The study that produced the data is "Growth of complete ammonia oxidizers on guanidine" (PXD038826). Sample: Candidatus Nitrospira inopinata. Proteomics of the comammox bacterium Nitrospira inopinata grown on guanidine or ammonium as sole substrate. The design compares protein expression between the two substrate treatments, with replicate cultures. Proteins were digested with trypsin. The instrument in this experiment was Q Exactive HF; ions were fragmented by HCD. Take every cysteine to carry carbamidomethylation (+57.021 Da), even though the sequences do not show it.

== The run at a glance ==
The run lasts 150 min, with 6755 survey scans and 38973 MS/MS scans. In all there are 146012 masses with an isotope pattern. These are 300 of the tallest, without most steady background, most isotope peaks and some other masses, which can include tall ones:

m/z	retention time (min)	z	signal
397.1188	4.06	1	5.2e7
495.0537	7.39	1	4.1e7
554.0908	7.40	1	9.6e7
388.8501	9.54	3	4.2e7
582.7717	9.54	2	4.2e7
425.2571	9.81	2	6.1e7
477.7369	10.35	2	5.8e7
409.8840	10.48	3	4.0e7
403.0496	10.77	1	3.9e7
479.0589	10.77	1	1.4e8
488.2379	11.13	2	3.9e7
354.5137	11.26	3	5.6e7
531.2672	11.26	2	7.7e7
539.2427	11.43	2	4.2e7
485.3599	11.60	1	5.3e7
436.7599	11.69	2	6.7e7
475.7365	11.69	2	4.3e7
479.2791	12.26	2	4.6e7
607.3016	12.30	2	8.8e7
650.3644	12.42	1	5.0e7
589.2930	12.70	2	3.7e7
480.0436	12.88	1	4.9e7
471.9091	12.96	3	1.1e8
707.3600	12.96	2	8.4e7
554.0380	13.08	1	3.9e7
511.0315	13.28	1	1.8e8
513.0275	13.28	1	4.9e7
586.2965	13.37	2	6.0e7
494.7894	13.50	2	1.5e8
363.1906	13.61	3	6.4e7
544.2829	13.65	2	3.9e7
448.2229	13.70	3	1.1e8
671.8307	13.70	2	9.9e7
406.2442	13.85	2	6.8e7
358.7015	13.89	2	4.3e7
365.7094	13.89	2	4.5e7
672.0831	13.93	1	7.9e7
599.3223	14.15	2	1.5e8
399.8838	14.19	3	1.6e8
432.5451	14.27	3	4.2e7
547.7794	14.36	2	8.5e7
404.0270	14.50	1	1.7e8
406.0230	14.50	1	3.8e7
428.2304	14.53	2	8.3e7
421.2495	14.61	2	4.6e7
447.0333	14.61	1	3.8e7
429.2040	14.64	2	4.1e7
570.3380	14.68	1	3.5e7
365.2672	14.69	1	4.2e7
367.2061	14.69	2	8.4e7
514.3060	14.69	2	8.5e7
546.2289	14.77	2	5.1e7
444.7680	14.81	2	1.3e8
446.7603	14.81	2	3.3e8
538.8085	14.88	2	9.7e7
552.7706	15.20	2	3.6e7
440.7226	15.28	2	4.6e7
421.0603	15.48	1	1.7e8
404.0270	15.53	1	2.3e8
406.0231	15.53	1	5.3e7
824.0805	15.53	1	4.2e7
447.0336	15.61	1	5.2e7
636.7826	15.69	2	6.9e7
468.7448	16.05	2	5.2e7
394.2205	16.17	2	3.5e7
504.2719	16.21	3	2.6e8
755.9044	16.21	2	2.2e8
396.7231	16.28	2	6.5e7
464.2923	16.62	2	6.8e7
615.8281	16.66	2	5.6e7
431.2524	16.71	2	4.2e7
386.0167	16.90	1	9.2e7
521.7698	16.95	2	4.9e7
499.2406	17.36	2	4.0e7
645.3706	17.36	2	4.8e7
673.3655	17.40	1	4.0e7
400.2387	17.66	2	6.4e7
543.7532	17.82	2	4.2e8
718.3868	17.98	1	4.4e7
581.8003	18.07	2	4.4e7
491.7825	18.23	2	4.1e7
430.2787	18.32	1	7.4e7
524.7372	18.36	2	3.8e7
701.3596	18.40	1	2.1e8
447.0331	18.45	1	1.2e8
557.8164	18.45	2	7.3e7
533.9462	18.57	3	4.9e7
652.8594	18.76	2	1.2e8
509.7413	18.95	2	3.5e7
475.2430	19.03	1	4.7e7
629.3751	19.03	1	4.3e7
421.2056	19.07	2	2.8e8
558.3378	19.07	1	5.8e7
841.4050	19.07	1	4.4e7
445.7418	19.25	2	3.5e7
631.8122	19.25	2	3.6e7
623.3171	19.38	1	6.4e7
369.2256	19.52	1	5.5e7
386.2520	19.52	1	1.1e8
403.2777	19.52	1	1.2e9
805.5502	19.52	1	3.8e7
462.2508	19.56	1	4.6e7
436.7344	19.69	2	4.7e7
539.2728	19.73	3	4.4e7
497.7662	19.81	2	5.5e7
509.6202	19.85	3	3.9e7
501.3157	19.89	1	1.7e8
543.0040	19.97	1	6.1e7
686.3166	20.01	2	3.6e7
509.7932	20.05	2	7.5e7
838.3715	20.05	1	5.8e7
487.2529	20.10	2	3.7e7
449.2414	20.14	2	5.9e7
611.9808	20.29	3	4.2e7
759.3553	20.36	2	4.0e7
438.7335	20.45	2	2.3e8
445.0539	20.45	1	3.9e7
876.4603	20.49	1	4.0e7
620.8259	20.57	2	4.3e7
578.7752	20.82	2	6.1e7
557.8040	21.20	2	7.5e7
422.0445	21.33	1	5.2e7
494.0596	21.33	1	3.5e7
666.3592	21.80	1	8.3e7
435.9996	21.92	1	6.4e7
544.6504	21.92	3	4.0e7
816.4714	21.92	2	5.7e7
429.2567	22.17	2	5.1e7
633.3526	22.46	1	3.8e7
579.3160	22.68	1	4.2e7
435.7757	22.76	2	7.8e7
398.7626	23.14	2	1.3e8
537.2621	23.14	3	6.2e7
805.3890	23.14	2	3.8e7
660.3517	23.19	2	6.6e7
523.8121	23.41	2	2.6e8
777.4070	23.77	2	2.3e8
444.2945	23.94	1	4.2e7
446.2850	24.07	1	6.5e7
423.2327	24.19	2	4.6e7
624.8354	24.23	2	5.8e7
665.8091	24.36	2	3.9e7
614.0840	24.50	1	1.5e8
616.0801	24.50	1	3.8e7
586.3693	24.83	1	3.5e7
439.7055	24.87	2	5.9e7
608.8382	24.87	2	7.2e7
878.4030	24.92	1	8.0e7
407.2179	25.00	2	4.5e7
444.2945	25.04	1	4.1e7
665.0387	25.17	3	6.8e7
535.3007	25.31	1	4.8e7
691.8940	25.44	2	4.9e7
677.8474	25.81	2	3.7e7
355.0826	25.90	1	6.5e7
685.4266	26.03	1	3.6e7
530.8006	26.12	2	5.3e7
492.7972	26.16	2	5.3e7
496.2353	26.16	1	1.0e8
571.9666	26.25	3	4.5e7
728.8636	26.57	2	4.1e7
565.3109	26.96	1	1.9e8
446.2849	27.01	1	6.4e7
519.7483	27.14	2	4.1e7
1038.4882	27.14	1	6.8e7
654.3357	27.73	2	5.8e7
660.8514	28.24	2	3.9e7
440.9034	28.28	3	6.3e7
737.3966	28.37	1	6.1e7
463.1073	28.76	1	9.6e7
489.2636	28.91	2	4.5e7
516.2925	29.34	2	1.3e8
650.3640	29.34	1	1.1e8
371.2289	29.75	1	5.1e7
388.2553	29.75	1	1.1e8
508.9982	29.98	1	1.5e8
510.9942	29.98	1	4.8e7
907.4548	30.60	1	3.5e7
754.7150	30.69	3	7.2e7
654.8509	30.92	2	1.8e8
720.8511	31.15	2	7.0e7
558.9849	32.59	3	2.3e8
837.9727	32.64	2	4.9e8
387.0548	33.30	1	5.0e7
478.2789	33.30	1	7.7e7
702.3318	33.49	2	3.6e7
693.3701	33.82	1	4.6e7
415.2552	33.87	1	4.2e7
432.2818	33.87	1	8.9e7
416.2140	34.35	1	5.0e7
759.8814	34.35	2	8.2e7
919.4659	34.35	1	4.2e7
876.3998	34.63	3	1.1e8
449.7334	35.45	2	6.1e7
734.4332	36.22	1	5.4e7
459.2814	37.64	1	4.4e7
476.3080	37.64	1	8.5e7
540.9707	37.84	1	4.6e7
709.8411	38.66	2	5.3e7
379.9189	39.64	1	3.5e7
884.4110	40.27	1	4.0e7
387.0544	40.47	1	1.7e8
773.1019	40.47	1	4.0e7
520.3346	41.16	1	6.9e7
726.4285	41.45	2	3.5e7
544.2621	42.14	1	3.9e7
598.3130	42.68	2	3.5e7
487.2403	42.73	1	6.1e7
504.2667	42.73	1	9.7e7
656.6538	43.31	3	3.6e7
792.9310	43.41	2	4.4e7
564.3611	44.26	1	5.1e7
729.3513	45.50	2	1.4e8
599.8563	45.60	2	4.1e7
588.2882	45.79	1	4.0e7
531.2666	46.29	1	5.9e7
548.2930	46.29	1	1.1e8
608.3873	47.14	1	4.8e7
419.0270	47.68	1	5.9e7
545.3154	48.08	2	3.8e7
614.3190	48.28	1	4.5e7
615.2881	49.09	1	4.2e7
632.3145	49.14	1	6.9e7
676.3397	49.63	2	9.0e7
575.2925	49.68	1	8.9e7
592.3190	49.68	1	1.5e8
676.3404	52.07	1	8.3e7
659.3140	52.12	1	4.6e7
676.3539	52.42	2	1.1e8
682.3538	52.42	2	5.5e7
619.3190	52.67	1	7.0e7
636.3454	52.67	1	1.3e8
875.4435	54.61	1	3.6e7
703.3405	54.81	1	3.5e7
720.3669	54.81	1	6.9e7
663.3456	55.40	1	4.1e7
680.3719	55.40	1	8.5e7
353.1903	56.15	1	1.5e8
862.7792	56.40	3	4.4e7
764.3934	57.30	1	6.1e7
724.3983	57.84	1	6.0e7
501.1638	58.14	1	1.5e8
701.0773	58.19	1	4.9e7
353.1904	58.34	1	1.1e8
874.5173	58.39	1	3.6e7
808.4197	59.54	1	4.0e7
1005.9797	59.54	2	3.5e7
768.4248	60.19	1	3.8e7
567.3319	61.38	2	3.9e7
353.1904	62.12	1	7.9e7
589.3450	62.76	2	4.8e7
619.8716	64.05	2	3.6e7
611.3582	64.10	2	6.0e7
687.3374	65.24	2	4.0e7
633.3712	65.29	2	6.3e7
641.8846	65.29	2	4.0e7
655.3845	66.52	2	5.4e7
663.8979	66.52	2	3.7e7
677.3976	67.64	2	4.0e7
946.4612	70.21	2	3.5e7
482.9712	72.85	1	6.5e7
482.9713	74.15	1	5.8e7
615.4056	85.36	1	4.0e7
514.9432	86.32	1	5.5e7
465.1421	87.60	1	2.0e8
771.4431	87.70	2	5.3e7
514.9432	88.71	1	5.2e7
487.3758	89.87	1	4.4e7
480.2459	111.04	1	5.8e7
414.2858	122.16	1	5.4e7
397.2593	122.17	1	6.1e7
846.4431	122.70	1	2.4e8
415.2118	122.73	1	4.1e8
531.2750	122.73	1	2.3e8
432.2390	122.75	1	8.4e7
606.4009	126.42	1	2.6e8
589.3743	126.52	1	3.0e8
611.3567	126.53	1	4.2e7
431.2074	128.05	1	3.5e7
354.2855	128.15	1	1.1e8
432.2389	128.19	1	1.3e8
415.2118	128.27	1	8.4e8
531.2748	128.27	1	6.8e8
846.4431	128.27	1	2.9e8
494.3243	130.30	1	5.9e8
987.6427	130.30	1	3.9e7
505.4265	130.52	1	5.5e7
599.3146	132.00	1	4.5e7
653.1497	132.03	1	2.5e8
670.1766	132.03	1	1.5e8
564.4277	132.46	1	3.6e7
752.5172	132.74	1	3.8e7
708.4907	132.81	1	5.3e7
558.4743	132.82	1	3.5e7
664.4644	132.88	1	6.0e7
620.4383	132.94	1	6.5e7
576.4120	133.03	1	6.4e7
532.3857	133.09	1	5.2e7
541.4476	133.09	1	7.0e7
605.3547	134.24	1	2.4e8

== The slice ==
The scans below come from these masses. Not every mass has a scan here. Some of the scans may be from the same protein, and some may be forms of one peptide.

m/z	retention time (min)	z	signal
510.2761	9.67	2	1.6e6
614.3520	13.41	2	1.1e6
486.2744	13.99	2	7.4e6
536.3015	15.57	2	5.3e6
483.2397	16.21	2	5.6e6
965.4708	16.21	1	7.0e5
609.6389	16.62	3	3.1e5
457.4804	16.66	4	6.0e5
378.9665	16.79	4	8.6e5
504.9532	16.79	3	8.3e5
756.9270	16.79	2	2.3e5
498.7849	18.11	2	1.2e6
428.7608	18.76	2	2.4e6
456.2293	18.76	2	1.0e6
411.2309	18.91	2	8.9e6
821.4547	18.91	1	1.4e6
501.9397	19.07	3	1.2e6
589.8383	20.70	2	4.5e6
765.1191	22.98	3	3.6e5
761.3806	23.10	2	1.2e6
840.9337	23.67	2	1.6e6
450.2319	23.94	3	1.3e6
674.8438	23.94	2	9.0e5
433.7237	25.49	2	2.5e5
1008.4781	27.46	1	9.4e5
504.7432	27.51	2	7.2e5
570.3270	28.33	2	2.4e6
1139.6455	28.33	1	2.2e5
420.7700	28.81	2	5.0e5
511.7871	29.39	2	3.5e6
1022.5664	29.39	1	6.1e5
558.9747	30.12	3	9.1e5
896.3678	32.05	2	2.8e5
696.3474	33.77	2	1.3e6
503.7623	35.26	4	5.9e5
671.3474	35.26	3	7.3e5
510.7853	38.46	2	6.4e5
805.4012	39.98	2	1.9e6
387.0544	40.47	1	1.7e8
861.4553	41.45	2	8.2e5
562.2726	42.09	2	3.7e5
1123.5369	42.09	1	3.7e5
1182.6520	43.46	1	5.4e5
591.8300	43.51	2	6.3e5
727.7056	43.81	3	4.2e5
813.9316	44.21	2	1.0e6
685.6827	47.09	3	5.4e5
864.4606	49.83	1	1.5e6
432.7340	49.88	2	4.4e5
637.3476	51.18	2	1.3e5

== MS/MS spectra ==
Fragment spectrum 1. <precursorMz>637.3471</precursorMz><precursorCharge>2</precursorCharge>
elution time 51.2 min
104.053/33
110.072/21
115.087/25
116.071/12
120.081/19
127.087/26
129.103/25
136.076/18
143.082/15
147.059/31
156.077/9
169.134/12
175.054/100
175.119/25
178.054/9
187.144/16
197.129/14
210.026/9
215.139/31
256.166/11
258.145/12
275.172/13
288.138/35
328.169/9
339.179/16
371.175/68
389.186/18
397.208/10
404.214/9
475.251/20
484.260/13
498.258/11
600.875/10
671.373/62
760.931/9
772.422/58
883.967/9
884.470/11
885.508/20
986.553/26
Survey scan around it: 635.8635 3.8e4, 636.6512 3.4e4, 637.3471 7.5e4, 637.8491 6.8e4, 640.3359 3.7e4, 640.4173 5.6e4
Leading candidate: (+43.01)-MLTITPVAEQK (fairly high, 90%)
Assigned peaks: 175.054 = b1+, 371.175 = b3-H2O+, 671.373 = y6+, 772.422 = y7+, 288.138 = b2+, 104.053 = immonium M, 215.139 = internal LT, 147.059 = a1+, 986.553 = y9+, 129.103 = y1-H2O+, 885.508 = y8+, 475.251 = y4+, 389.186 = b3+, 187.144 = internal LT-CO, 197.129 = internal PV, 275.172 = y2+, 484.260 = b4-H2O+, 258.145 = y2-NH3+, 169.134 = internal PV-CO, 397.208 = internal PVAE, 404.214 = y3+

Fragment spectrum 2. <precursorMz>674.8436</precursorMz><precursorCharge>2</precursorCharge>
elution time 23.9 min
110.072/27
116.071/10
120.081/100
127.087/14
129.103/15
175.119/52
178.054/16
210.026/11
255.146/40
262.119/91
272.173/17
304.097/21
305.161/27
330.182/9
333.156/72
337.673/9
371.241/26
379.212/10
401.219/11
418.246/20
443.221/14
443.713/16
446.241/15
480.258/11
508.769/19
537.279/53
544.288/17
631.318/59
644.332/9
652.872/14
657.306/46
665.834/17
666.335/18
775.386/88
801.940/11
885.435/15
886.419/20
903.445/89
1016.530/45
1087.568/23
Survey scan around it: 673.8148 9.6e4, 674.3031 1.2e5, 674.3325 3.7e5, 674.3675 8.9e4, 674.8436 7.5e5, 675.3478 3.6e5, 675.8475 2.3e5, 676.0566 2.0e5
Leading candidate: GGFALQTHGTGFR (high, 99%)
Assigned peaks: 120.081 = immonium F, 262.119 = b3+, 903.445 = y8+, 775.386 = y7+, 333.156 = b4+, 537.279 = y5+, 175.119 = y1+, 657.306 = y6-NH3+, 1016.530 = y9+, 305.161 = y2-NH3+, 110.072 = immonium H, 1087.568 = y10+, 418.246 = a5+, 886.419 = y8-NH3+, 508.769 = y9++, 666.335 = precursor-NH3++, 544.288 = y10++, 665.834 = precursor-H2O++, 443.713 = y8-NH3++, 885.435 = y8-H2O+, 446.241 = b5+, 443.221 = y8-H2O++, 480.258 = y4+, 379.212 = y3+, 337.673 = y6++

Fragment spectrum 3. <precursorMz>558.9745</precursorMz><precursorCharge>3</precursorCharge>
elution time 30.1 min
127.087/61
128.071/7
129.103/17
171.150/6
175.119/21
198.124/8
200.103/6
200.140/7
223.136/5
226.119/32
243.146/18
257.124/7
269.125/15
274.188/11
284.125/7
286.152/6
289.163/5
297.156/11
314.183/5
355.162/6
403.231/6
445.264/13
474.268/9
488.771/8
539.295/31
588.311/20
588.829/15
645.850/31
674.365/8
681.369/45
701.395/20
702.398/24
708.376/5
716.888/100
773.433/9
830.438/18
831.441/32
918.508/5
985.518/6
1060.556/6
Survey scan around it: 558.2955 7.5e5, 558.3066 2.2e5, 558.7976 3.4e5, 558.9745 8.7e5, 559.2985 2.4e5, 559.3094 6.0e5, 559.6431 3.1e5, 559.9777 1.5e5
Leading candidate: AK(+43.01)AANVTAVVFDRGGR (medium, 75%) / (+43.01)-AKAANVTAVVFDRGGR (very low, 15%)
Positional isomers that this scan does not fully resolve.
Assigned peaks for the leading candidate: 716.888 = y14++, 681.369 = y13++, 226.119 = b2-NH3+, 539.295 = y10++, 645.850 = y12++, 175.119 = y1+, 243.146 = b2+, 588.829 = y11++, 445.264 = y4+, 297.156 = b3-NH3+, 488.771 = y9++, 257.124 = internal AAN, 1060.556 = y10-NH3+, 223.136 = y4++, 708.376 = y14-NH3++, 314.183 = b3+, 289.163 = y3+

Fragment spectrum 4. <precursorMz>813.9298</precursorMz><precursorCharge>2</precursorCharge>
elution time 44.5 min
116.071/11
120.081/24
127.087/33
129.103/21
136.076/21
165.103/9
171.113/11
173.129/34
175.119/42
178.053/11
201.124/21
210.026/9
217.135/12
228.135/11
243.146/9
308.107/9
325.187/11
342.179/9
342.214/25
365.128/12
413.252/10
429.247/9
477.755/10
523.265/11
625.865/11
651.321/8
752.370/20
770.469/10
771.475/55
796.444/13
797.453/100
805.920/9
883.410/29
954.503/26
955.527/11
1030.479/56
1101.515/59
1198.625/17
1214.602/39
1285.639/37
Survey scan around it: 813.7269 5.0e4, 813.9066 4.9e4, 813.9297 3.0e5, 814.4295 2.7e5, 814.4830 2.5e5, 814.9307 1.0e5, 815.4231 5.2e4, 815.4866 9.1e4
Leading candidate: VAK(+43.01)ALAFMTQGYQR (fairly high, 90%)
Assigned peaks: 1101.515 = y9+, 1030.479 = y8+, 175.119 = y1+, 1214.602 = y10+, 1285.639 = y11+, 883.410 = y7+, 342.214 = b3+, 120.081 = immonium F, 136.076 = immonium Y, 752.370 = y6+, 171.113 = b2+, 325.187 = b3-NH3+, 523.265 = y4+, 413.252 = b4+, 243.146 = internal AK(+43.01), 651.321 = y5+

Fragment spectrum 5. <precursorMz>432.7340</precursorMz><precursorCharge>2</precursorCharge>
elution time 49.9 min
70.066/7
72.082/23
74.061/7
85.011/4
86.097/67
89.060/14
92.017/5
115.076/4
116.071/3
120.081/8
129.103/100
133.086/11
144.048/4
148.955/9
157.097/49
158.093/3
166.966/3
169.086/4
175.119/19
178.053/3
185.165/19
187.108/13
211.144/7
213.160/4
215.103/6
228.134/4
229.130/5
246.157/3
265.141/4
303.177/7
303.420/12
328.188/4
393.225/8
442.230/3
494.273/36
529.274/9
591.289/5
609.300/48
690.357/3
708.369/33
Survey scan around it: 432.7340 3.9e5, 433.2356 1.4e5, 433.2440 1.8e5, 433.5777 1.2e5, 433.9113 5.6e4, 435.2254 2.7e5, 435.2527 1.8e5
Leading candidate: (+43.01)-IVDTFAR (fairly high, 90%)
Assigned peaks: 129.103 = a1+, 86.097 = immonium L/I, 157.097 = b1+, 609.300 = y5+, 494.273 = y4+, 708.369 = y6+, 72.082 = immonium V, 175.119 = y1+, 187.108 = internal VD-CO, 393.225 = y3+, 120.081 = immonium F, 74.061 = immonium T, 215.103 = internal VD, 229.130 = y2-NH3+, 591.289 = y5-H2O+, 246.157 = y2+, 158.093 = y1-NH3+

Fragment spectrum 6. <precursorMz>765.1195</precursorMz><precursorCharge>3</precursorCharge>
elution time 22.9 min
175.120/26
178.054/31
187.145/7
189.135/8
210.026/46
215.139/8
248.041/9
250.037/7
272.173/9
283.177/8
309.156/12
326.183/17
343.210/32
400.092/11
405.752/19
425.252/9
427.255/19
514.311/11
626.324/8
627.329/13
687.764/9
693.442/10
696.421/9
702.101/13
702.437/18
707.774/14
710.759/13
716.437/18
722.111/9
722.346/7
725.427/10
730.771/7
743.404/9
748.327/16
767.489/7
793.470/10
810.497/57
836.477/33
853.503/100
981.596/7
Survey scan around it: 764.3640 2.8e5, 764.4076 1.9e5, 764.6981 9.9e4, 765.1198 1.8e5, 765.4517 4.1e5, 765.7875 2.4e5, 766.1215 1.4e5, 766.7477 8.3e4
Leading candidate: no reliable match

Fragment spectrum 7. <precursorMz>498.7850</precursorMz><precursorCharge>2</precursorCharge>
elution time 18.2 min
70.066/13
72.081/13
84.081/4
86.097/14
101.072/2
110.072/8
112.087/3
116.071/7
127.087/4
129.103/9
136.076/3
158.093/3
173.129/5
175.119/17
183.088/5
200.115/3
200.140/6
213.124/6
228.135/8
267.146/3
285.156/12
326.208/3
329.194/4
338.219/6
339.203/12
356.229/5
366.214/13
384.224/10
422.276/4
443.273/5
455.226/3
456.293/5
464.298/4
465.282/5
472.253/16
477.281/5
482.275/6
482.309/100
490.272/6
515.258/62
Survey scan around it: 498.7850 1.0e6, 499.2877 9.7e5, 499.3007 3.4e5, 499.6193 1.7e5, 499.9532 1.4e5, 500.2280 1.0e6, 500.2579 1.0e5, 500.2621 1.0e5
Leading candidate: (+43.01)-RVTDPPLR (very low, 35%)
Assigned peaks: 482.309 = y4+, 515.258 = b4+, 175.119 = y1+, 86.097 = immonium L/I, 70.066 = immonium P, 72.081 = immonium V, 490.272 = precursor-NH3++, 465.282 = y4-NH3+, 464.298 = y4-H2O+, 200.115 = b1+, 158.093 = y1-NH3+, 112.087 = immonium R-NH3

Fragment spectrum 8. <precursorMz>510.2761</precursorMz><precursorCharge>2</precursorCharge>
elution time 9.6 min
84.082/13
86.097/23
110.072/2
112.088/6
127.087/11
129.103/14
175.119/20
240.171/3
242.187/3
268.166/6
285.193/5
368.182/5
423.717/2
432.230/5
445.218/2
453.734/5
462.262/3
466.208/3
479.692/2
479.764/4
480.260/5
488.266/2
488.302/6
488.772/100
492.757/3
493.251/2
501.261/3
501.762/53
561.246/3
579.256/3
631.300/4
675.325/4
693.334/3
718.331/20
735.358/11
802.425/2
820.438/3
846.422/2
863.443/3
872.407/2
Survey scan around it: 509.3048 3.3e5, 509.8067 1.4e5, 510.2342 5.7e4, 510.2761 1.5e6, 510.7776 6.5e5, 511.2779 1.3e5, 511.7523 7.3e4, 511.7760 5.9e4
Leading candidate: (+43.01)-LKSGEMRR (medium, 80%) / LK(+43.01)SGEMRR (very low, 5%)
Positional isomers that this scan does not fully resolve.
Assigned peaks for the leading candidate: 501.762 = precursor-NH3++, 86.097 = immonium L/I, 175.119 = y1+, 718.331 = y6-NH3+, 129.103 = a1+, 84.082 = immonium K-NH3, 735.358 = y6+, 112.088 = immonium R-NH3, 268.166 = b2-NH3+, 432.230 = y7++, 368.182 = y6++, 285.193 = b2+, 631.300 = y5-NH3+, 462.262 = y3+, 423.717 = y7-NH3++, 846.422 = y7-NH3+

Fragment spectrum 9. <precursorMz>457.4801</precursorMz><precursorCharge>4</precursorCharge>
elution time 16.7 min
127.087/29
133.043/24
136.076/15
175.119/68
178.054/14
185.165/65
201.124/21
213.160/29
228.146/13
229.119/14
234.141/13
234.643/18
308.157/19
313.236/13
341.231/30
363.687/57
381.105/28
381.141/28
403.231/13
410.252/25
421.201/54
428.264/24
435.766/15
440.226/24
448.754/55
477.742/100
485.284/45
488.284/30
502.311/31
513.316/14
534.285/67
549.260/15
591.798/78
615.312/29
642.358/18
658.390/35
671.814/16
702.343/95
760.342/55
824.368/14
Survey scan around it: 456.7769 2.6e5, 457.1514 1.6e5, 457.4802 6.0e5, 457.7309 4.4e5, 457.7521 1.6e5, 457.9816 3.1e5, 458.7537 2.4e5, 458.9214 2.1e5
Leading candidate: RALSGCDLIDEEHRR (high, 99%)
Assigned peaks: 477.742 = y7++, 591.798 = y9++, 175.119 = y1+, 534.285 = y8++, 363.687 = y5++, 760.342 = b7+, 421.201 = y6++, 485.284 = b5+, 341.231 = b3+, 410.252 = b4-H2O+, 428.264 = b4+, 133.043 = immonium C(cam), 201.124 = internal LS, 234.643 = y3++, 671.814 = y10++, 229.119 = internal DL, 824.368 = y6-NH3+, 234.141 = b5-H2O++, 228.146 = b2+, 313.236 = a3+

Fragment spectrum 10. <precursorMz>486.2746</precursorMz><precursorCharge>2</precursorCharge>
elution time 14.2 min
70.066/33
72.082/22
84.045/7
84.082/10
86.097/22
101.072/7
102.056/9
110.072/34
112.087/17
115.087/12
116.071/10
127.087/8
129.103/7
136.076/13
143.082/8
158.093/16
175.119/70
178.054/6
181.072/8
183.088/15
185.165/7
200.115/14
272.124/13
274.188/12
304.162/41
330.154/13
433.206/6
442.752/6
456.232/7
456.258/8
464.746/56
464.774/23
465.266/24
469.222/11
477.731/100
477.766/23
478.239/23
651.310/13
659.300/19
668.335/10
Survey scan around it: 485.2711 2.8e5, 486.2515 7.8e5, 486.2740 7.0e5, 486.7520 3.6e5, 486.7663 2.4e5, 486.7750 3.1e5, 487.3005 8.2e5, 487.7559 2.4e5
Leading candidate: (+43.01)-RLQVQER (fairly high, 85%)
Assigned peaks: 175.119 = y1+, 304.162 = y2+, 477.766 = precursor-NH3++, 86.097 = immonium L/I, 72.082 = immonium V, 112.087 = immonium R-NH3, 158.093 = y1-NH3+, 200.115 = b1+, 102.056 = immonium E, 84.045 = immonium E-H2O, 101.072 = immonium Q

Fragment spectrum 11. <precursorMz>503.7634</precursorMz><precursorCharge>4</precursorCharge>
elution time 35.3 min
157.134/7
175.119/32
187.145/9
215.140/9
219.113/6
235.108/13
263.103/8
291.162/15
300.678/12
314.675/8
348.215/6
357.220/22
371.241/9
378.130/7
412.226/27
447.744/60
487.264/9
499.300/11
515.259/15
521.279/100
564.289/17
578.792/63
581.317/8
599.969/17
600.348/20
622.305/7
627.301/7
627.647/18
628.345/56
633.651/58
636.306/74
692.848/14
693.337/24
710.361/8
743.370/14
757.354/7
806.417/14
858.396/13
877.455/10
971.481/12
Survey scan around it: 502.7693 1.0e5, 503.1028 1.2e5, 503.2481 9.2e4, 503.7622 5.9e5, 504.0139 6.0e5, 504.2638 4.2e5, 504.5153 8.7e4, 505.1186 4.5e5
Leading candidate: LTRQELDDFALESYRR (high, 99%)
Assigned peaks: 521.279 = y8++, 636.306 = y10++, 578.792 = y9++, 447.744 = y7++, 633.651 = y15+++, 628.345 = b5+, 175.119 = y1+, 412.226 = y6++, 693.337 = y5-NH3+, 600.348 = a5+, 599.969 = y14+++, 564.289 = y4-NH3+, 515.259 = internal TRQE, 291.162 = y4++, 692.848 = y11++, 806.417 = y6-NH3+, 235.108 = internal DF-CO, 971.481 = b8+, 499.300 = b4+, 877.455 = y7-NH3+, 215.140 = b2+, 371.241 = b3+, 187.145 = a2+, 314.675 = b5++, 710.361 = y5+, 263.103 = internal DF, 581.317 = y4+, 378.130 = internal DDF, 627.301 = y10-H2O++, 219.113 = internal FA

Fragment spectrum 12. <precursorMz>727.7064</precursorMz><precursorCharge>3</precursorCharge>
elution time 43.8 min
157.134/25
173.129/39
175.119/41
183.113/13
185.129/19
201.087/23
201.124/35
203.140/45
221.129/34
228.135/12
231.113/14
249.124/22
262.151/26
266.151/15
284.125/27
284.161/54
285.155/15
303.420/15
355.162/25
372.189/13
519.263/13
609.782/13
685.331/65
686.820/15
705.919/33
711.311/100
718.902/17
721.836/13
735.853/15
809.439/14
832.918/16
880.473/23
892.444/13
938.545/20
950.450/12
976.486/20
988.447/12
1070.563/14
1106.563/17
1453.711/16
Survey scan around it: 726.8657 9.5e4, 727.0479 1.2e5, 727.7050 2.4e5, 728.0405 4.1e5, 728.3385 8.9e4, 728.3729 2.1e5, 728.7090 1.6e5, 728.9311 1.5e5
Leading candidate: unidentified

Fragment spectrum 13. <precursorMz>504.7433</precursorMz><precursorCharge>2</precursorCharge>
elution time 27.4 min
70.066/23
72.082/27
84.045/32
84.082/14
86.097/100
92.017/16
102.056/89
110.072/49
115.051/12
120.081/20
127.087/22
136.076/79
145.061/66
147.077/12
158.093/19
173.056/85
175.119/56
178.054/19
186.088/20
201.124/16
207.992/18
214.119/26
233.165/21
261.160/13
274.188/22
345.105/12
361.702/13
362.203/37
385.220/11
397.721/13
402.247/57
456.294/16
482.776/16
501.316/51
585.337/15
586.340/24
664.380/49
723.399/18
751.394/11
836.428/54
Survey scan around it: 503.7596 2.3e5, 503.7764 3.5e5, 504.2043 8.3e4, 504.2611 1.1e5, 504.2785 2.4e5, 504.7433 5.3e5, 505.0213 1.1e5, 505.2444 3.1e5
Leading candidate: (+43.01)-EGDYVQVR (fairly high, 90%)
Assigned peaks: 102.056 = immonium E, 173.056 = b1+, 136.076 = immonium Y, 145.061 = a1+, 402.247 = y3+, 175.119 = y1+, 836.428 = y7+, 501.316 = y4+, 664.380 = y5+, 84.045 = immonium E-H2O, 72.082 = immonium V, 274.188 = y2+, 158.093 = y1-NH3+, 345.105 = b3+, 385.220 = y3-NH3+

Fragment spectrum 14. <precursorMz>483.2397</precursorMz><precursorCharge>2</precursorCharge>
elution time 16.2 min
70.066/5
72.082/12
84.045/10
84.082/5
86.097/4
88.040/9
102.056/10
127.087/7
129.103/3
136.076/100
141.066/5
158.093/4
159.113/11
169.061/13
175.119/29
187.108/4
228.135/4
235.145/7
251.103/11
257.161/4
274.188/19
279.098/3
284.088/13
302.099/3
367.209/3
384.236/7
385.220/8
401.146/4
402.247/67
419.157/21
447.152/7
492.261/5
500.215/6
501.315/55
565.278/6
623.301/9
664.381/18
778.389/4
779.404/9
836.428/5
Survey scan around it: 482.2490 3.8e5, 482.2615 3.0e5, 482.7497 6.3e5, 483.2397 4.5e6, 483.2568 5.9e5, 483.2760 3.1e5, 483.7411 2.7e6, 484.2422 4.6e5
Relative to scan 13, the neutral mass is about 43.01 Da lighter. Shared peaks include scan 13's y1+, y2+, y3+, y4+, y5+ and y7+. Shifted by that mass: scan 13's b3+ to 302.099.
Leading candidate: EGDYVQVR (high, 99%)
Assigned peaks: 136.076 = immonium Y, 402.247 = y3+, 501.315 = y4+, 175.119 = y1+, 274.188 = y2+, 664.381 = y5+, 169.061 = b2-H2O+, 284.088 = b3-H2O+, 72.082 = immonium V, 251.103 = internal DY-CO, 102.056 = a1+, 84.045 = immonium E-H2O, 88.040 = immonium D, 779.404 = y6+, 385.220 = y3-NH3+, 447.152 = b4-H2O+, 384.236 = y3-H2O+, 836.428 = y7+, 228.135 = internal VQ, 257.161 = y2-NH3+, 158.093 = y1-NH3+, 302.099 = b3+, 279.098 = internal DY

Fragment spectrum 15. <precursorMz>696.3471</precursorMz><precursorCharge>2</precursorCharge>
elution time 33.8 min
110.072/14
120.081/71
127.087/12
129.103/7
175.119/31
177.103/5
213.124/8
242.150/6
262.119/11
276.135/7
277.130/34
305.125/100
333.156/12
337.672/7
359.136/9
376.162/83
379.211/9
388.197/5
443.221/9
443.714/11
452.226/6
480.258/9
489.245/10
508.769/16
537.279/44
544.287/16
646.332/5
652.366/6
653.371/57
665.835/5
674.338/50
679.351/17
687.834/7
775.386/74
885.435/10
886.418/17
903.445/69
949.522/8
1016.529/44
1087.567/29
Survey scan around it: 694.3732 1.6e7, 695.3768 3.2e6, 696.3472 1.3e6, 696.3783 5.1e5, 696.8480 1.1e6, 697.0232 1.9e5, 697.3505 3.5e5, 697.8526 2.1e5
Compared with scan 2, this peptide measures about 43.01 Da heavier. Recurring here: scan 2's y5+, y6++, y7+, y8+, y9+, y9++, y10+ and y10++. Moved by the same mass: that scan's b3+ to 305.125, b4+ to 376.162, b5+ to 489.245.
Leading candidate: (+43.01)-GGFALQTHGTGFR (fairly high, 90%)
Assigned peaks: 305.125 = b3+, 376.162 = b4+, 775.386 = y7+, 120.081 = immonium F, 903.445 = y8+, 674.338 = y6+, 1016.529 = y9+, 537.279 = y5+, 277.130 = a3+, 175.119 = y1+, 1087.567 = y10+, 886.418 = y8-NH3+, 544.287 = y10++, 508.769 = y9++, 110.072 = immonium H, 443.714 = y8-NH3++, 885.435 = y8-H2O+, 489.245 = b5+, 443.221 = y8-H2O++, 480.258 = y4+, 379.211 = y3+, 687.834 = precursor-NH3++, 337.672 = y6++, 276.135 = internal GFA, 452.226 = y8++, 242.150 = internal LQ, 388.197 = y7++, 646.332 = y12++

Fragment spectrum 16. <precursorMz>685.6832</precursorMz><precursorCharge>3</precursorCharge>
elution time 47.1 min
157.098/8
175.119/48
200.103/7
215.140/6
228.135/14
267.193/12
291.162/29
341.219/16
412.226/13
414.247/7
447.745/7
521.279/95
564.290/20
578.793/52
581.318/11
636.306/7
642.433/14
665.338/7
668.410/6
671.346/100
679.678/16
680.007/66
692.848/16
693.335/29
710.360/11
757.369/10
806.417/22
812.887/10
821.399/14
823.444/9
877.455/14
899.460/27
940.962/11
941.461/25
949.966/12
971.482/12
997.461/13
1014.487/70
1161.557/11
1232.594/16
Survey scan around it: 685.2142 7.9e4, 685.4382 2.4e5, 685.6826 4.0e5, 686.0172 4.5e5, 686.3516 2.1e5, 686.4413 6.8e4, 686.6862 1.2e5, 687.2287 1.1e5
Against scan 11, the neutral mass is about 43.00 Da heavier. Shared peaks include that scan's y4++, y5+, y6++, y7++, y8++, y9++, y10++ and y11++. Moved by the same mass: that scan's b3+ to 414.247, b5+ to 671.346, b8+ to 1014.487.
Leading candidate: (+43.01)-LTRQELDDFALESYRR (medium, 80%)
Assigned peaks: 671.346 = b5+, 521.279 = y8++, 1014.487 = b8+, 680.007 = precursor-NH3+++, 578.793 = y9++, 175.119 = y1+, 291.162 = y4++, 693.335 = y5-NH3+, 899.460 = b7+, 941.461 = y15-NH3++, 806.417 = y6-NH3+, 564.290 = y4-NH3+, 679.678 = precursor-H2O+++, 1232.594 = b10+, 692.848 = y11++, 821.399 = y13++, 877.455 = y7-NH3+, 412.226 = y6++, 997.461 = b8-NH3+, 949.966 = y15++, 1161.557 = b9+, 710.360 = y5+, 581.318 = y4+, 940.962 = b15++, 812.887 = y13-NH3++, 757.369 = y12++, 823.444 = y6+, 157.098 = b1+, 414.247 = b3+, 447.745 = y7++, 636.306 = y10++

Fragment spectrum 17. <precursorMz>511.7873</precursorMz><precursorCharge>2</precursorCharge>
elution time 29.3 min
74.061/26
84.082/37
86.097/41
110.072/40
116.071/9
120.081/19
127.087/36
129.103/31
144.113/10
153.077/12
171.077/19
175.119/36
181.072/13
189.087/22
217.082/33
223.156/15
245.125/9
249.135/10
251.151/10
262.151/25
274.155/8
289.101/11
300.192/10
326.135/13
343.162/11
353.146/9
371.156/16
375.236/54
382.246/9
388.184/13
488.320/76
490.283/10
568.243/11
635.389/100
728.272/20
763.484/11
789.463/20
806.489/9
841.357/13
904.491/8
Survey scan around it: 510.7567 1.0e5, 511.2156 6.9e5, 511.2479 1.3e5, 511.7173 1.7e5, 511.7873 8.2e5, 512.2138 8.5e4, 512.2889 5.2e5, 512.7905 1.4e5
Leading candidate: TDK(+43.01)FIISR (fairly high, 85%)
Assigned peaks: 635.389 = y5+, 488.320 = y4+, 375.236 = y3+, 86.097 = immonium L/I, 175.119 = y1+, 217.082 = b2+, 74.061 = a1+, 262.151 = y2+, 189.087 = a2+, 789.463 = y6-NH3+, 120.081 = immonium F, 371.156 = b3-NH3+, 388.184 = b3+, 245.125 = y2-NH3+, 806.489 = y6+, 904.491 = y7-NH3+

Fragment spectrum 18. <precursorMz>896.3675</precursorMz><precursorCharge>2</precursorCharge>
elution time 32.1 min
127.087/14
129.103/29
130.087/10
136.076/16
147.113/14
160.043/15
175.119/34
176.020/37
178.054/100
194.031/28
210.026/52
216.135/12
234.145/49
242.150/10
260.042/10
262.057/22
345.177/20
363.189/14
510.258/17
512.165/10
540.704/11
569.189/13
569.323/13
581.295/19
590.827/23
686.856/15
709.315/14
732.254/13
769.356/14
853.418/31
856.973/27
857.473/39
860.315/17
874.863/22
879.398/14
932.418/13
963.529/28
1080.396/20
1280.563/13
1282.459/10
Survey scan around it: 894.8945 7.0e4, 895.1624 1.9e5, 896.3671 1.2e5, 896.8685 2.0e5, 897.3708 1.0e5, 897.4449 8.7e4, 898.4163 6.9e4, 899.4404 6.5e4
Leading candidate: (+43.01)-GGGCHGYQYGMAFESK (medium, 75%)
Assigned peaks: 234.145 = y2+, 129.103 = y1-H2O+, 1080.396 = b10+, 345.177 = y3-H2O+, 581.295 = y5+, 510.258 = y4+, 860.315 = b8+, 136.076 = immonium Y, 147.113 = y1+, 769.356 = y7+, 363.189 = y3+, 709.315 = y12++, 732.254 = b7+, 1280.563 = y11+, 932.418 = y8+, 569.189 = b6+, 216.135 = y2-H2O+, 540.704 = b10++, 512.165 = b5+, 130.087 = y1-NH3+

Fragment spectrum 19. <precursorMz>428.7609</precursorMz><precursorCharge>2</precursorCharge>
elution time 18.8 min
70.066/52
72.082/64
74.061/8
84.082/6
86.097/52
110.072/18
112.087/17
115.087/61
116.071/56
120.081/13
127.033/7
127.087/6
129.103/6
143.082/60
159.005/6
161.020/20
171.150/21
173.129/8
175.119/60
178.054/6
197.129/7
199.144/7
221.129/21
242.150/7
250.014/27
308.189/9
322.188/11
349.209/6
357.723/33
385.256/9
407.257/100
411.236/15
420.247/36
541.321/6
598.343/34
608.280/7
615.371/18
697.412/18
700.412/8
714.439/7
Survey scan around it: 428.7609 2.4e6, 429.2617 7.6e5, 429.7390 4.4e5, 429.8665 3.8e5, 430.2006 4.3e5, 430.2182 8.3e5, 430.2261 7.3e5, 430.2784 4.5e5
Leading candidate: (+43.01)-VVGNIRR (fairly high, 85%)
Assigned peaks: 72.082 = immonium V, 115.087 = a1+, 143.082 = b1+, 175.119 = y1+, 86.097 = immonium L/I, 420.247 = precursor-NH3++, 598.343 = y5-NH3+, 357.723 = y6++, 615.371 = y5+, 697.412 = y6-NH3+, 112.087 = immonium R-NH3, 308.189 = y5++, 242.150 = b2+, 714.439 = y6+, 541.321 = y4-NH3+, 349.209 = y6-NH3++

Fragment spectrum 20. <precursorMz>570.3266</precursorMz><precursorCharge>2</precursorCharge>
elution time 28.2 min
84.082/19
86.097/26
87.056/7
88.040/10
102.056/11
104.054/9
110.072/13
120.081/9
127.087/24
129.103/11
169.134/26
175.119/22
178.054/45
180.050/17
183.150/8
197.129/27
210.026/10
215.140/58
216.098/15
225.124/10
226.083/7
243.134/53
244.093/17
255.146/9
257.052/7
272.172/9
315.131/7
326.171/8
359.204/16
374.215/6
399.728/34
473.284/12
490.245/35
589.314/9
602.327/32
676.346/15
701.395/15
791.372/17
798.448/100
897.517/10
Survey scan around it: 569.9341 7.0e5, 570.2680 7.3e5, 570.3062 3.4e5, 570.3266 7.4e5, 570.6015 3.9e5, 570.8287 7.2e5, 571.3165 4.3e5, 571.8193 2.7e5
Leading candidate: EIVPVEVAQR (high, 99%)
Assigned peaks: 798.448 = y7+, 215.140 = a2+, 243.134 = b2+, 399.728 = y7++, 602.327 = y5+, 197.129 = internal VP, 169.134 = internal VP-CO, 86.097 = immonium L/I, 175.119 = y1+, 701.395 = y6+, 473.284 = y4+, 102.056 = a1+, 897.517 = y8+, 225.124 = b2-H2O+, 326.171 = internal PVE, 374.215 = y3+

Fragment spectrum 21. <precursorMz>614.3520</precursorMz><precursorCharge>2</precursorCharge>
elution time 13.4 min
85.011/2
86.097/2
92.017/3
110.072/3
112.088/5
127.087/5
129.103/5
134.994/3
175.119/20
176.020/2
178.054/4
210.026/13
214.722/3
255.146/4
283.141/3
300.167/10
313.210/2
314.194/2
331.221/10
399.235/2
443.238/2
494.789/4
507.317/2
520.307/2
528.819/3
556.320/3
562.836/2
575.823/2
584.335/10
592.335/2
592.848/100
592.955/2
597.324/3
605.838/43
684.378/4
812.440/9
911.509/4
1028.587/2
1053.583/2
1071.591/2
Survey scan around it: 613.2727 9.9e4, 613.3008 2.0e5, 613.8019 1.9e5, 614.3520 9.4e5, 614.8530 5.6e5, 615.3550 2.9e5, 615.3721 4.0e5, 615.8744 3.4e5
Leading candidate: (+43.01)-AGKVQQLERR (medium, 65%) / AGK(+43.01)VQQLERR (very low, 20%)
Positional isomers that this scan does not fully resolve.
Assigned peaks for the leading candidate: 605.838 = precursor-NH3++, 175.119 = y1+, 331.221 = y2+, 300.167 = b3+, 812.440 = y6-NH3+, 112.088 = immonium R-NH3, 911.509 = y7-NH3+, 684.378 = y5-NH3+, 255.146 = b5-H2O++, 283.141 = b3-NH3+, 556.320 = y4-NH3+, 528.819 = y8++, 520.307 = y8-NH3++, 443.238 = y3-NH3+, 86.097 = immonium L/I, 399.235 = b4+, 1053.583 = b9+, 313.210 = y2-H2O+, 314.194 = y2-NH3+

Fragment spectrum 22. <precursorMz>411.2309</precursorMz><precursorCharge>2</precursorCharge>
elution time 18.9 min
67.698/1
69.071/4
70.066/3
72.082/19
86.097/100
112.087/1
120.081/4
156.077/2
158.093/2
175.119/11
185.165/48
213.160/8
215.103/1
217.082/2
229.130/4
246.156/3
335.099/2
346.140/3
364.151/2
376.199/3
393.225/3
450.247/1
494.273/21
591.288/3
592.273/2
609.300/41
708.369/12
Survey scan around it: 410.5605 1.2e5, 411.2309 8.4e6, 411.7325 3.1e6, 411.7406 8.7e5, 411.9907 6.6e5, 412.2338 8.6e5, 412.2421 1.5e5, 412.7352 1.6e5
Compared with scan 5, the neutral mass is about 43.01 Da lighter. Recurring here: that scan's y1+, y2+, y3+, y4+, y5+ and y6+.
Leading candidate: IVDTFAR (high, 99%)
Assigned peaks: 86.097 = immonium L/I, 185.165 = a2+, 609.300 = y5+, 494.273 = y4+, 72.082 = immonium V, 708.369 = y6+, 175.119 = y1+, 213.160 = b2+, 229.130 = y2-NH3+, 120.081 = immonium F, 376.199 = y3-NH3+, 246.156 = y2+, 393.225 = y3+, 346.140 = internal DTF-H2O, 591.288 = y5-H2O+, 158.093 = y1-NH3+, 364.151 = internal DTF, 592.273 = y5-NH3+, 217.082 = internal DT, 112.087 = immonium R-NH3, 215.103 = internal VD

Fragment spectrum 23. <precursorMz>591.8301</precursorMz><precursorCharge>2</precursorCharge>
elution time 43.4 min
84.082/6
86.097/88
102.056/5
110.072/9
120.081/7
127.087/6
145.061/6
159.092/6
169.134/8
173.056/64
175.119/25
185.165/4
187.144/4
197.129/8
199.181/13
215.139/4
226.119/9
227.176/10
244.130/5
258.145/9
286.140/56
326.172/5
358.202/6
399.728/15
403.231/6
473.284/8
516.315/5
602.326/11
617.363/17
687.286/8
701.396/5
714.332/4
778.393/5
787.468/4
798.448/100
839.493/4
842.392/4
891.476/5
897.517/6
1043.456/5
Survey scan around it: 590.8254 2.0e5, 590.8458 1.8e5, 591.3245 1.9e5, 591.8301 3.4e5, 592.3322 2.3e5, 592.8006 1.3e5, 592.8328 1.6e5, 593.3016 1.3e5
Against scan 20, this peptide measures about 43.01 Da heavier. Recurring here: that scan's y1+, y4+, y5+, y6+, y7+, y7++ and y8+. Moved by the same mass: that scan's b2+ to 286.140.
Leading candidate: (+43.01)-EIVPVEVAQR (fairly high, 90%)
Assigned peaks: 798.448 = y7+, 86.097 = immonium L/I, 173.056 = b1+, 286.140 = b2+, 175.119 = y1+, 399.728 = y7++, 602.326 = y5+, 258.145 = a2+, 169.134 = internal VP-CO, 473.284 = y4+, 197.129 = internal VP, 145.061 = a1+, 897.517 = y8+, 326.172 = internal PVE, 102.056 = immonium E, 701.396 = y6+

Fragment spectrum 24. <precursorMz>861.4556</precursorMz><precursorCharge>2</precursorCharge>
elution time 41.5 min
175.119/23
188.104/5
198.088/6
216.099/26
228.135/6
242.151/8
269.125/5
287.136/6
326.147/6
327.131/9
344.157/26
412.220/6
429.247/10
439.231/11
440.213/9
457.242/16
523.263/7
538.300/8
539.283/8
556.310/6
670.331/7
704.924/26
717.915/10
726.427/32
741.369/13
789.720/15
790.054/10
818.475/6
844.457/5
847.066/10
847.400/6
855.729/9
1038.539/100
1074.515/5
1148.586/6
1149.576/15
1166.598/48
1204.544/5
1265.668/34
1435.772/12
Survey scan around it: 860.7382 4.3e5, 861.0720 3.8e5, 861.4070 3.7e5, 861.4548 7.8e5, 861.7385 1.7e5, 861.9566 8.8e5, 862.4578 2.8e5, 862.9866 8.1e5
Leading candidate: NTAGLVQPTVAFGQYR (high, 99%)
Assigned peaks: 1038.539 = y9+, 1166.598 = y10+, 1265.668 = y11+, 216.099 = b2+, 344.157 = b4+, 175.119 = y1+, 457.242 = b5+, 1149.576 = y10-NH3+, 741.369 = y6+, 1435.772 = y13+, 439.231 = b5-H2O+, 429.247 = a5+, 440.213 = b5-NH3+, 327.131 = b4-NH3+, 242.151 = internal AGL, 538.300 = b6-H2O+, 539.283 = b6-NH3+, 523.263 = y4+, 670.331 = y5+, 326.147 = b4-H2O+, 228.135 = internal VQ, 1148.586 = y10-H2O+, 556.310 = b6+, 198.088 = b2-H2O+, 287.136 = b3+, 269.125 = b3-H2O+, 188.104 = a2+

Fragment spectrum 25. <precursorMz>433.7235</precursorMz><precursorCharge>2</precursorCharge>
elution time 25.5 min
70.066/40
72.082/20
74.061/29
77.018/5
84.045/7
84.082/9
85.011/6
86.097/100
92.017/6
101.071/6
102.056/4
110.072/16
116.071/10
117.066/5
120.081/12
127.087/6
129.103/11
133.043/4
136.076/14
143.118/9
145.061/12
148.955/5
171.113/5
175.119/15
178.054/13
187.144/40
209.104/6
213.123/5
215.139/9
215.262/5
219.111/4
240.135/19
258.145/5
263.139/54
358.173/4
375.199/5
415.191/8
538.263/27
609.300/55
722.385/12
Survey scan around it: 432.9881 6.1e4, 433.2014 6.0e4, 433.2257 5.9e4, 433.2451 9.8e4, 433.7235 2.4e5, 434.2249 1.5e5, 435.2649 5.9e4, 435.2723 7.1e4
Leading candidate: LGSASEFR (low, 55%)
Assigned peaks: 86.097 = immonium L/I, 609.300 = y5+, 538.263 = y4+, 240.135 = b3-H2O+, 175.119 = y1+, 120.081 = immonium F, 143.118 = a2+, 84.045 = immonium E-H2O, 171.113 = b2+, 258.145 = b3+, 102.056 = immonium E

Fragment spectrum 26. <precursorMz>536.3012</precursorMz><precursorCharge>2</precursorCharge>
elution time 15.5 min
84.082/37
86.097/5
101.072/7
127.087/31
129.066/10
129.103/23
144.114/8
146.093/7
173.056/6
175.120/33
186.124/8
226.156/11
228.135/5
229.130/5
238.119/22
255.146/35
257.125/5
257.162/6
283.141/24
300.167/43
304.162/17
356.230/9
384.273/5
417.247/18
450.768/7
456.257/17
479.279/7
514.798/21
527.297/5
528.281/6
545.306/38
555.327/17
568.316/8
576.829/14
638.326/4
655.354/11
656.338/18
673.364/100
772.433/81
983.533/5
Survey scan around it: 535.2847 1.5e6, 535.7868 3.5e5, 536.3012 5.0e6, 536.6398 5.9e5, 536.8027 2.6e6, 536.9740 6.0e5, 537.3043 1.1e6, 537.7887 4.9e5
Leading candidate: (+43.01)-AGKVQQLER (medium, 80%) / AGK(+43.01)VQQLER (very low, 5%)
Positional isomers that this scan does not fully resolve.
Assigned peaks for the leading candidate: 673.364 = y5+, 772.433 = y6+, 300.167 = b3+, 545.306 = y4+, 84.082 = immonium K-NH3, 255.146 = b5-H2O++, 175.120 = y1+, 283.141 = b3-NH3+, 417.247 = y3+, 656.338 = y5-NH3+, 304.162 = y2+, 655.354 = b6+, 356.230 = internal KVQ, 186.124 = internal GK, 479.279 = y8++, 101.072 = immonium Q, 450.768 = y7++, 528.281 = y4-NH3+, 228.135 = internal VQ, 229.130 = internal QQ-CO, 86.097 = immonium L/I, 257.125 = internal QQ, 527.297 = b5+, 638.326 = b6-NH3+

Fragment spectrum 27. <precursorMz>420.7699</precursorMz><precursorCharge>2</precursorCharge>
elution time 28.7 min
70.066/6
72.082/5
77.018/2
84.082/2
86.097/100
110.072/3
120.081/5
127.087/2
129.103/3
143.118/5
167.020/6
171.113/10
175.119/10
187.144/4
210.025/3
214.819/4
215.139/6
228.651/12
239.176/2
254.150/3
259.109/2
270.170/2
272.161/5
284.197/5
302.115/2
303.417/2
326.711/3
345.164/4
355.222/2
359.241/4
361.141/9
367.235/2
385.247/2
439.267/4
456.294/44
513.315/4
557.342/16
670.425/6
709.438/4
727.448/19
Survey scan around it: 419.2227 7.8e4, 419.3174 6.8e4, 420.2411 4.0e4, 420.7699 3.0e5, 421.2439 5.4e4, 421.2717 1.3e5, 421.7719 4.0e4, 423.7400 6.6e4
Leading candidate: LGLTPLAR (high, 99%)
Assigned peaks: 86.097 = immonium L/I, 456.294 = y4+, 727.448 = y7+, 557.342 = y5+, 228.651 = y4++, 171.113 = b2+, 175.119 = y1+, 215.139 = internal LT, 70.066 = immonium P, 670.425 = y6+, 143.118 = a2+, 272.161 = internal GLT, 284.197 = b3+, 439.267 = y4-NH3+, 709.438 = y7-H2O+, 187.144 = internal LT-CO, 359.241 = y3+, 254.150 = internal GLT-H2O, 326.711 = y6-H2O++, 355.222 = y7-H2O++, 367.235 = b4-H2O+, 385.247 = b4+, 270.170 = y5-H2O++

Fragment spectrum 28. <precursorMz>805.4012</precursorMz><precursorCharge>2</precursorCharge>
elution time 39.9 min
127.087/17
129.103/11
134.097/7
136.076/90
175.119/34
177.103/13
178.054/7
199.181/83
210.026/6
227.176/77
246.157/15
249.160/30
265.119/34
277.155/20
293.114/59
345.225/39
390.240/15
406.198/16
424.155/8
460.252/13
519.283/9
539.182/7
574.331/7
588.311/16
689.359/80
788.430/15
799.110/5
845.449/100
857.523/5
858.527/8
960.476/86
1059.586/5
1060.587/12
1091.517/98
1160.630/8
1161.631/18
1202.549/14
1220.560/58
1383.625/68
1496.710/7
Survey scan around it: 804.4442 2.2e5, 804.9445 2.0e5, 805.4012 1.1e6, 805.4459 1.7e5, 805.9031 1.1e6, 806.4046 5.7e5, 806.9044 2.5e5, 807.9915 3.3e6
Leading candidate: ILYEMDGVTQDVAR (high, 99%)
Assigned peaks: 845.449 = y8+, 1091.517 = y10+, 136.076 = immonium Y, 960.476 = y9+, 199.181 = a2+, 689.359 = y6+, 227.176 = b2+, 1383.625 = y12+, 293.114 = internal YE, 1220.560 = y11+, 345.225 = y3+, 265.119 = internal YE-CO, 175.119 = y1+, 249.160 = internal LY-CO, 277.155 = internal LY, 406.198 = internal LYE, 588.311 = y5+, 390.240 = b3+, 788.430 = y7+, 246.157 = y2+, 1202.549 = y11-H2O+, 460.252 = y4+, 519.283 = b4+, 424.155 = internal YEM, 539.182 = internal YEMD, 1496.710 = y13+

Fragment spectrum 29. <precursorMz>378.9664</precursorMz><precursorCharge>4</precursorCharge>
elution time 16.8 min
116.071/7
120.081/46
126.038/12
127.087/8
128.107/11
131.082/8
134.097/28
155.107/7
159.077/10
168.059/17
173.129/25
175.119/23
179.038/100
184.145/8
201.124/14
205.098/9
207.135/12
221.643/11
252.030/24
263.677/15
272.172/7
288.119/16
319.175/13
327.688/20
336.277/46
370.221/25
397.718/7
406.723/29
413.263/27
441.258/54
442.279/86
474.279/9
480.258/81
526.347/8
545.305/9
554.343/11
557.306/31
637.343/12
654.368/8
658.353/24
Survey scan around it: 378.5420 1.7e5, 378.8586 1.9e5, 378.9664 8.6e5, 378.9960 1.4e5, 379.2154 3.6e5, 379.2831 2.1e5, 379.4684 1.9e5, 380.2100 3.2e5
Leading candidate: VRNAIFGTPERPR (high, 99%)
Assigned peaks: 480.258 = y8++, 441.258 = b4+, 120.081 = immonium F, 406.723 = y7++, 413.263 = a4+, 370.221 = b3+, 175.119 = y1+, 327.688 = y5++, 319.175 = y5-NH3++, 637.343 = y5-NH3+, 554.343 = b5+, 654.368 = y5+, 526.347 = a5+, 397.718 = y7-H2O++, 272.172 = y2+

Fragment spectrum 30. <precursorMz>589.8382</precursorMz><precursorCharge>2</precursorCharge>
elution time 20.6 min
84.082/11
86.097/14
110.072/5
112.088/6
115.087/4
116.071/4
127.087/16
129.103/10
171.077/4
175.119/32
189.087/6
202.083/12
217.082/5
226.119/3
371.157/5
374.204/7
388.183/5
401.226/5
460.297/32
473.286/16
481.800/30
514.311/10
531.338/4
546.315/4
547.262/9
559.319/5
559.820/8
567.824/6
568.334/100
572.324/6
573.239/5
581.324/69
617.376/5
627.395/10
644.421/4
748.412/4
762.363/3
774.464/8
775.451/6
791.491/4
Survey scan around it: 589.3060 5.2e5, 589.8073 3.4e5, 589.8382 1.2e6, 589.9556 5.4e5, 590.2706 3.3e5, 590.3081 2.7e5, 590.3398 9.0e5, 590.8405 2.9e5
Relative to scan 17, the neutral mass is about 156.10 Da heavier. Recurring here: that scan's b2+, b3+ and y1+. Moved by the same mass: that scan's y3+ to 531.338 (y4+ here), y4+ to 644.421 (y5+ here), y5+ to 791.491 (y6+ here).
Leading candidate: TDK(+43.01)FIISRR (medium, 75%) / (+43.01)-TDKFIISRR (very low, 15%)
Positional isomers that this scan does not fully resolve.
Assigned peaks for the leading candidate: 581.324 = precursor-NH3++, 175.119 = y1+, 481.800 = y7++, 473.286 = y7-NH3++, 86.097 = immonium L/I, 514.311 = y4-NH3+, 627.395 = y5-NH3+, 774.464 = y6-NH3+, 112.088 = immonium R-NH3, 189.087 = a2+, 401.226 = y3-NH3+, 388.183 = b3+, 371.157 = b3-NH3+, 217.082 = b2+, 644.421 = y5+, 531.338 = y4+, 791.491 = y6+

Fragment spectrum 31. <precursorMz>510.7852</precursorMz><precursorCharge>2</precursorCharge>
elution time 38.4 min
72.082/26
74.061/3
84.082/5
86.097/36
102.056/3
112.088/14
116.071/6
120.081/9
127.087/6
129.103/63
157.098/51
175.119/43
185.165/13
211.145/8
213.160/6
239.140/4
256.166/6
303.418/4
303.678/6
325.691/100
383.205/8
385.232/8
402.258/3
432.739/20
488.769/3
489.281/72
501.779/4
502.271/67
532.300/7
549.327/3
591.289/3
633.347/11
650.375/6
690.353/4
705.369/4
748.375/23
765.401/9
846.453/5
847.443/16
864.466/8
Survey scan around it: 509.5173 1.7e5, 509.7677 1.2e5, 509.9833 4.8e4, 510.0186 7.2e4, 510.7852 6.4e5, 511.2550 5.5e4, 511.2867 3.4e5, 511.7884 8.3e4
Compared with scan 5, this peptide measures about 156.10 Da heavier. The peaks in common include that scan's b1+ and y1+. Shifted by that mass: that scan's y2+ to 402.258 (y3+ here), y3+ to 549.327 (y4+ here), y4+ to 650.375 (y5+ here), y5+ to 765.401 (y6+ here), y6+ to 864.466 (y7+ here).
Leading candidate: (+43.01)-IVDTFARR (fairly high, 85%)
Assigned peaks: 325.691 = y5++, 502.271 = precursor-NH3++, 129.103 = a1+, 157.098 = b1+, 175.119 = y1+, 86.097 = immonium L/I, 72.082 = immonium V, 748.375 = y6-NH3+, 432.739 = y7++, 847.443 = y7-NH3+, 112.088 = immonium R-NH3, 633.347 = y5-NH3+, 765.401 = y6+, 120.081 = immonium F, 383.205 = y6++, 864.466 = y7+, 385.232 = y3-NH3+, 532.300 = y4-NH3+, 256.166 = b2+, 650.375 = y5+, 846.453 = b7+, 501.779 = precursor-H2O++, 690.353 = b6+, 549.327 = y4+, 74.061 = immonium T, 402.258 = y3+

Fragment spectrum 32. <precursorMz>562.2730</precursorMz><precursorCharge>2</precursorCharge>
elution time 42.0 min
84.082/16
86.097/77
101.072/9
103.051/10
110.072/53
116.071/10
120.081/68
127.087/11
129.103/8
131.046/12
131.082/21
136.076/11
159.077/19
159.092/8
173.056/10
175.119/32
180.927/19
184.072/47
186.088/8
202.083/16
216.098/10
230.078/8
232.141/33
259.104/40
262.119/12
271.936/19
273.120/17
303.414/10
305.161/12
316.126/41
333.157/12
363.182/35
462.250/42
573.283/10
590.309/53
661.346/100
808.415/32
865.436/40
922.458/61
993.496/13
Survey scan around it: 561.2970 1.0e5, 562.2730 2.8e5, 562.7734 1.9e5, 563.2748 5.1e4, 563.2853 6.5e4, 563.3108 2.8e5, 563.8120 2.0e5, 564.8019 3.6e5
Leading candidate: (+43.01)-SAGGFAQVMGR (fairly high, 90%)
Assigned peaks: 661.346 = y6+, 120.081 = immonium F, 922.458 = y9+, 590.309 = y5+, 184.072 = b2-H2O+, 462.250 = y4+, 316.126 = b4+, 865.436 = y8+, 259.104 = b3+, 363.182 = y3+, 232.141 = y2+, 175.119 = y1+, 808.415 = y7+, 202.083 = b2+, 993.496 = y10+, 131.046 = b1+, 262.119 = internal GGF, 333.157 = internal AGGF, 573.283 = y5-NH3+, 103.051 = a1+, 101.072 = immonium Q, 186.088 = internal AGG

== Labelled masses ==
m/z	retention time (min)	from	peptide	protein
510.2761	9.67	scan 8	(+43.01)-LKSGEMRR (site uncertain)	rplB
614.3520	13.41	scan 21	(+43.01)-AGKVQQLERR (site uncertain)	rplR
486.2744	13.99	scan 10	(+43.01)-RLQVQER	folE
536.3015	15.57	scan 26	(+43.01)-AGKVQQLER (site uncertain)	rplR
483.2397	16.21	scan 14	EGDYVQVR	rplB
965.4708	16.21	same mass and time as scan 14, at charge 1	EGDYVQVR	rplB
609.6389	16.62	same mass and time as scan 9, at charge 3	RALSGCDLIDEEHRR	csb
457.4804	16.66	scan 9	RALSGCDLIDEEHRR	csb
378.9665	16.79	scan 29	VRNAIFGTPERPR	rplR
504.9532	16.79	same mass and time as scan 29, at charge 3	VRNAIFGTPERPR	rplR
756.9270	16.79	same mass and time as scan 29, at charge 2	VRNAIFGTPERPR	rplR
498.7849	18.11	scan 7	(+43.01)-RVTDPPLR (only a guess)	csb, if the peptide is right
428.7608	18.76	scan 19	(+43.01)-VVGNIRR	csb
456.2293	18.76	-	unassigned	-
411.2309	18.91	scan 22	IVDTFAR	folE
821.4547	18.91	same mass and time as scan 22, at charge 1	IVDTFAR	folE
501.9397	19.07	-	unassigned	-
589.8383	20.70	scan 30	TDK(+43.01)FIISRR (site uncertain)	rplB
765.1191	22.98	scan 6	unassigned	-
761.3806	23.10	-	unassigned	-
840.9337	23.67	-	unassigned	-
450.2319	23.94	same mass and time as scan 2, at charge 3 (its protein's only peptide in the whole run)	GGFALQTHGTGFR	Sulfatase-modifying factor enzyme-like domain-containing protein (A0A0S4KSF3) (rests on one peptide)
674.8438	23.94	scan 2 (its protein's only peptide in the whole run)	GGFALQTHGTGFR	Sulfatase-modifying factor enzyme-like domain-containing protein (A0A0S4KSF3) (rests on one peptide)
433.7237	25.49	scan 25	LGSASEFR (uncertain)	-
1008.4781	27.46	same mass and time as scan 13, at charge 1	(+43.01)-EGDYVQVR	rplB
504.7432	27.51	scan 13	(+43.01)-EGDYVQVR	rplB
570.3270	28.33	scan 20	EIVPVEVAQR	atoB
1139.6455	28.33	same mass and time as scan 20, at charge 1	EIVPVEVAQR	atoB
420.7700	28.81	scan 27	LGLTPLAR	atoB
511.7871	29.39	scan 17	TDK(+43.01)FIISR	rplB
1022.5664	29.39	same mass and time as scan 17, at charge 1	TDK(+43.01)FIISR	rplB
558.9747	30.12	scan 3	AK(+43.01)AANVTAVVFDRGGR (site uncertain)	rplR
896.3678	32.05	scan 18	(+43.01)-GGGCHGYQYGMAFESK (uncertain)	erpA, if the peptide is right
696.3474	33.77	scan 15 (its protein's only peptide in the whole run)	(+43.01)-GGFALQTHGTGFR	Sulfatase-modifying factor enzyme-like domain-containing protein (A0A0S4KSF3) (rests on one peptide)
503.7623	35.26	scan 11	LTRQELDDFALESYRR	atoB
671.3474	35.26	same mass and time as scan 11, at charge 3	LTRQELDDFALESYRR	atoB
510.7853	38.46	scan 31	(+43.01)-IVDTFARR	folE
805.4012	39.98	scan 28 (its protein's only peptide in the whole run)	ILYEMDGVTQDVAR	rplP (rests on one peptide)
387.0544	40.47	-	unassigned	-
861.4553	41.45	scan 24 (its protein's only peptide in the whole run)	NTAGLVQPTVAFGQYR	Uncharacterized protein (A0A0S4KXI0) (rests on one peptide)
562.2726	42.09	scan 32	(+43.01)-SAGGFAQVMGR	rplB
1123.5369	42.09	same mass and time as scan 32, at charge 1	(+43.01)-SAGGFAQVMGR	rplB
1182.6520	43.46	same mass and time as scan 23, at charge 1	(+43.01)-EIVPVEVAQR	atoB
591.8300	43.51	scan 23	(+43.01)-EIVPVEVAQR	atoB
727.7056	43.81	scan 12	unassigned	-
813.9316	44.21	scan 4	VAK(+43.01)ALAFMTQGYQR	folE
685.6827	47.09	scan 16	(+43.01)-LTRQELDDFALESYRR (uncertain)	atoB, if the peptide is right
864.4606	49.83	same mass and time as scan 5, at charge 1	(+43.01)-IVDTFAR	folE
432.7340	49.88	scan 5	(+43.01)-IVDTFAR	folE
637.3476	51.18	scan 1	(+43.01)-MLTITPVAEQK	erpA

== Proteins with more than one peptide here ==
- Scans 3, 21, 26 and 29: 4 peptides of Large ribosomal subunit protein uL18 (rplR, A0A0S4KYG6, Candidatus Nitrospira). These scans cover residues 4-13, 17-29 and 86-101 of its 121 residues.
- Scans 4, 5, 10, 22 and 31: 4 peptides of GTP cyclohydrolase 1 (folE, A0A0S4KRI1, Candidatus Nitrospira). These scans cover residues 56-69 and 129-142 of its 215 residues.
- Scans 8, 13, 14, 17, 30 and 32: 5 peptides of Large ribosomal subunit protein uL2 (rplB, A0A0S4KQJ1, Candidatus Nitrospira). These scans cover residues 157-183 and 265-273 of its 280 residues.
- Scans 9 and 19: 2 peptides of CRISPR-associated protein Csb2 (csb, A0A0S4KSM2, Candidatus Nitrospira). These scans cover residues 329-335 and 354-368 of its 522 residues. Scan 7 may belong here too.
- Scans 11, 20, 23 and 27: 3 peptides of Acetyl-CoA acetyltransferase (atoB, A0A0S4KN93, Candidatus Nitrospira). These scans cover residues 175-190, 203-212 and 272-279 of its 398 residues. Scan 16 may belong here too.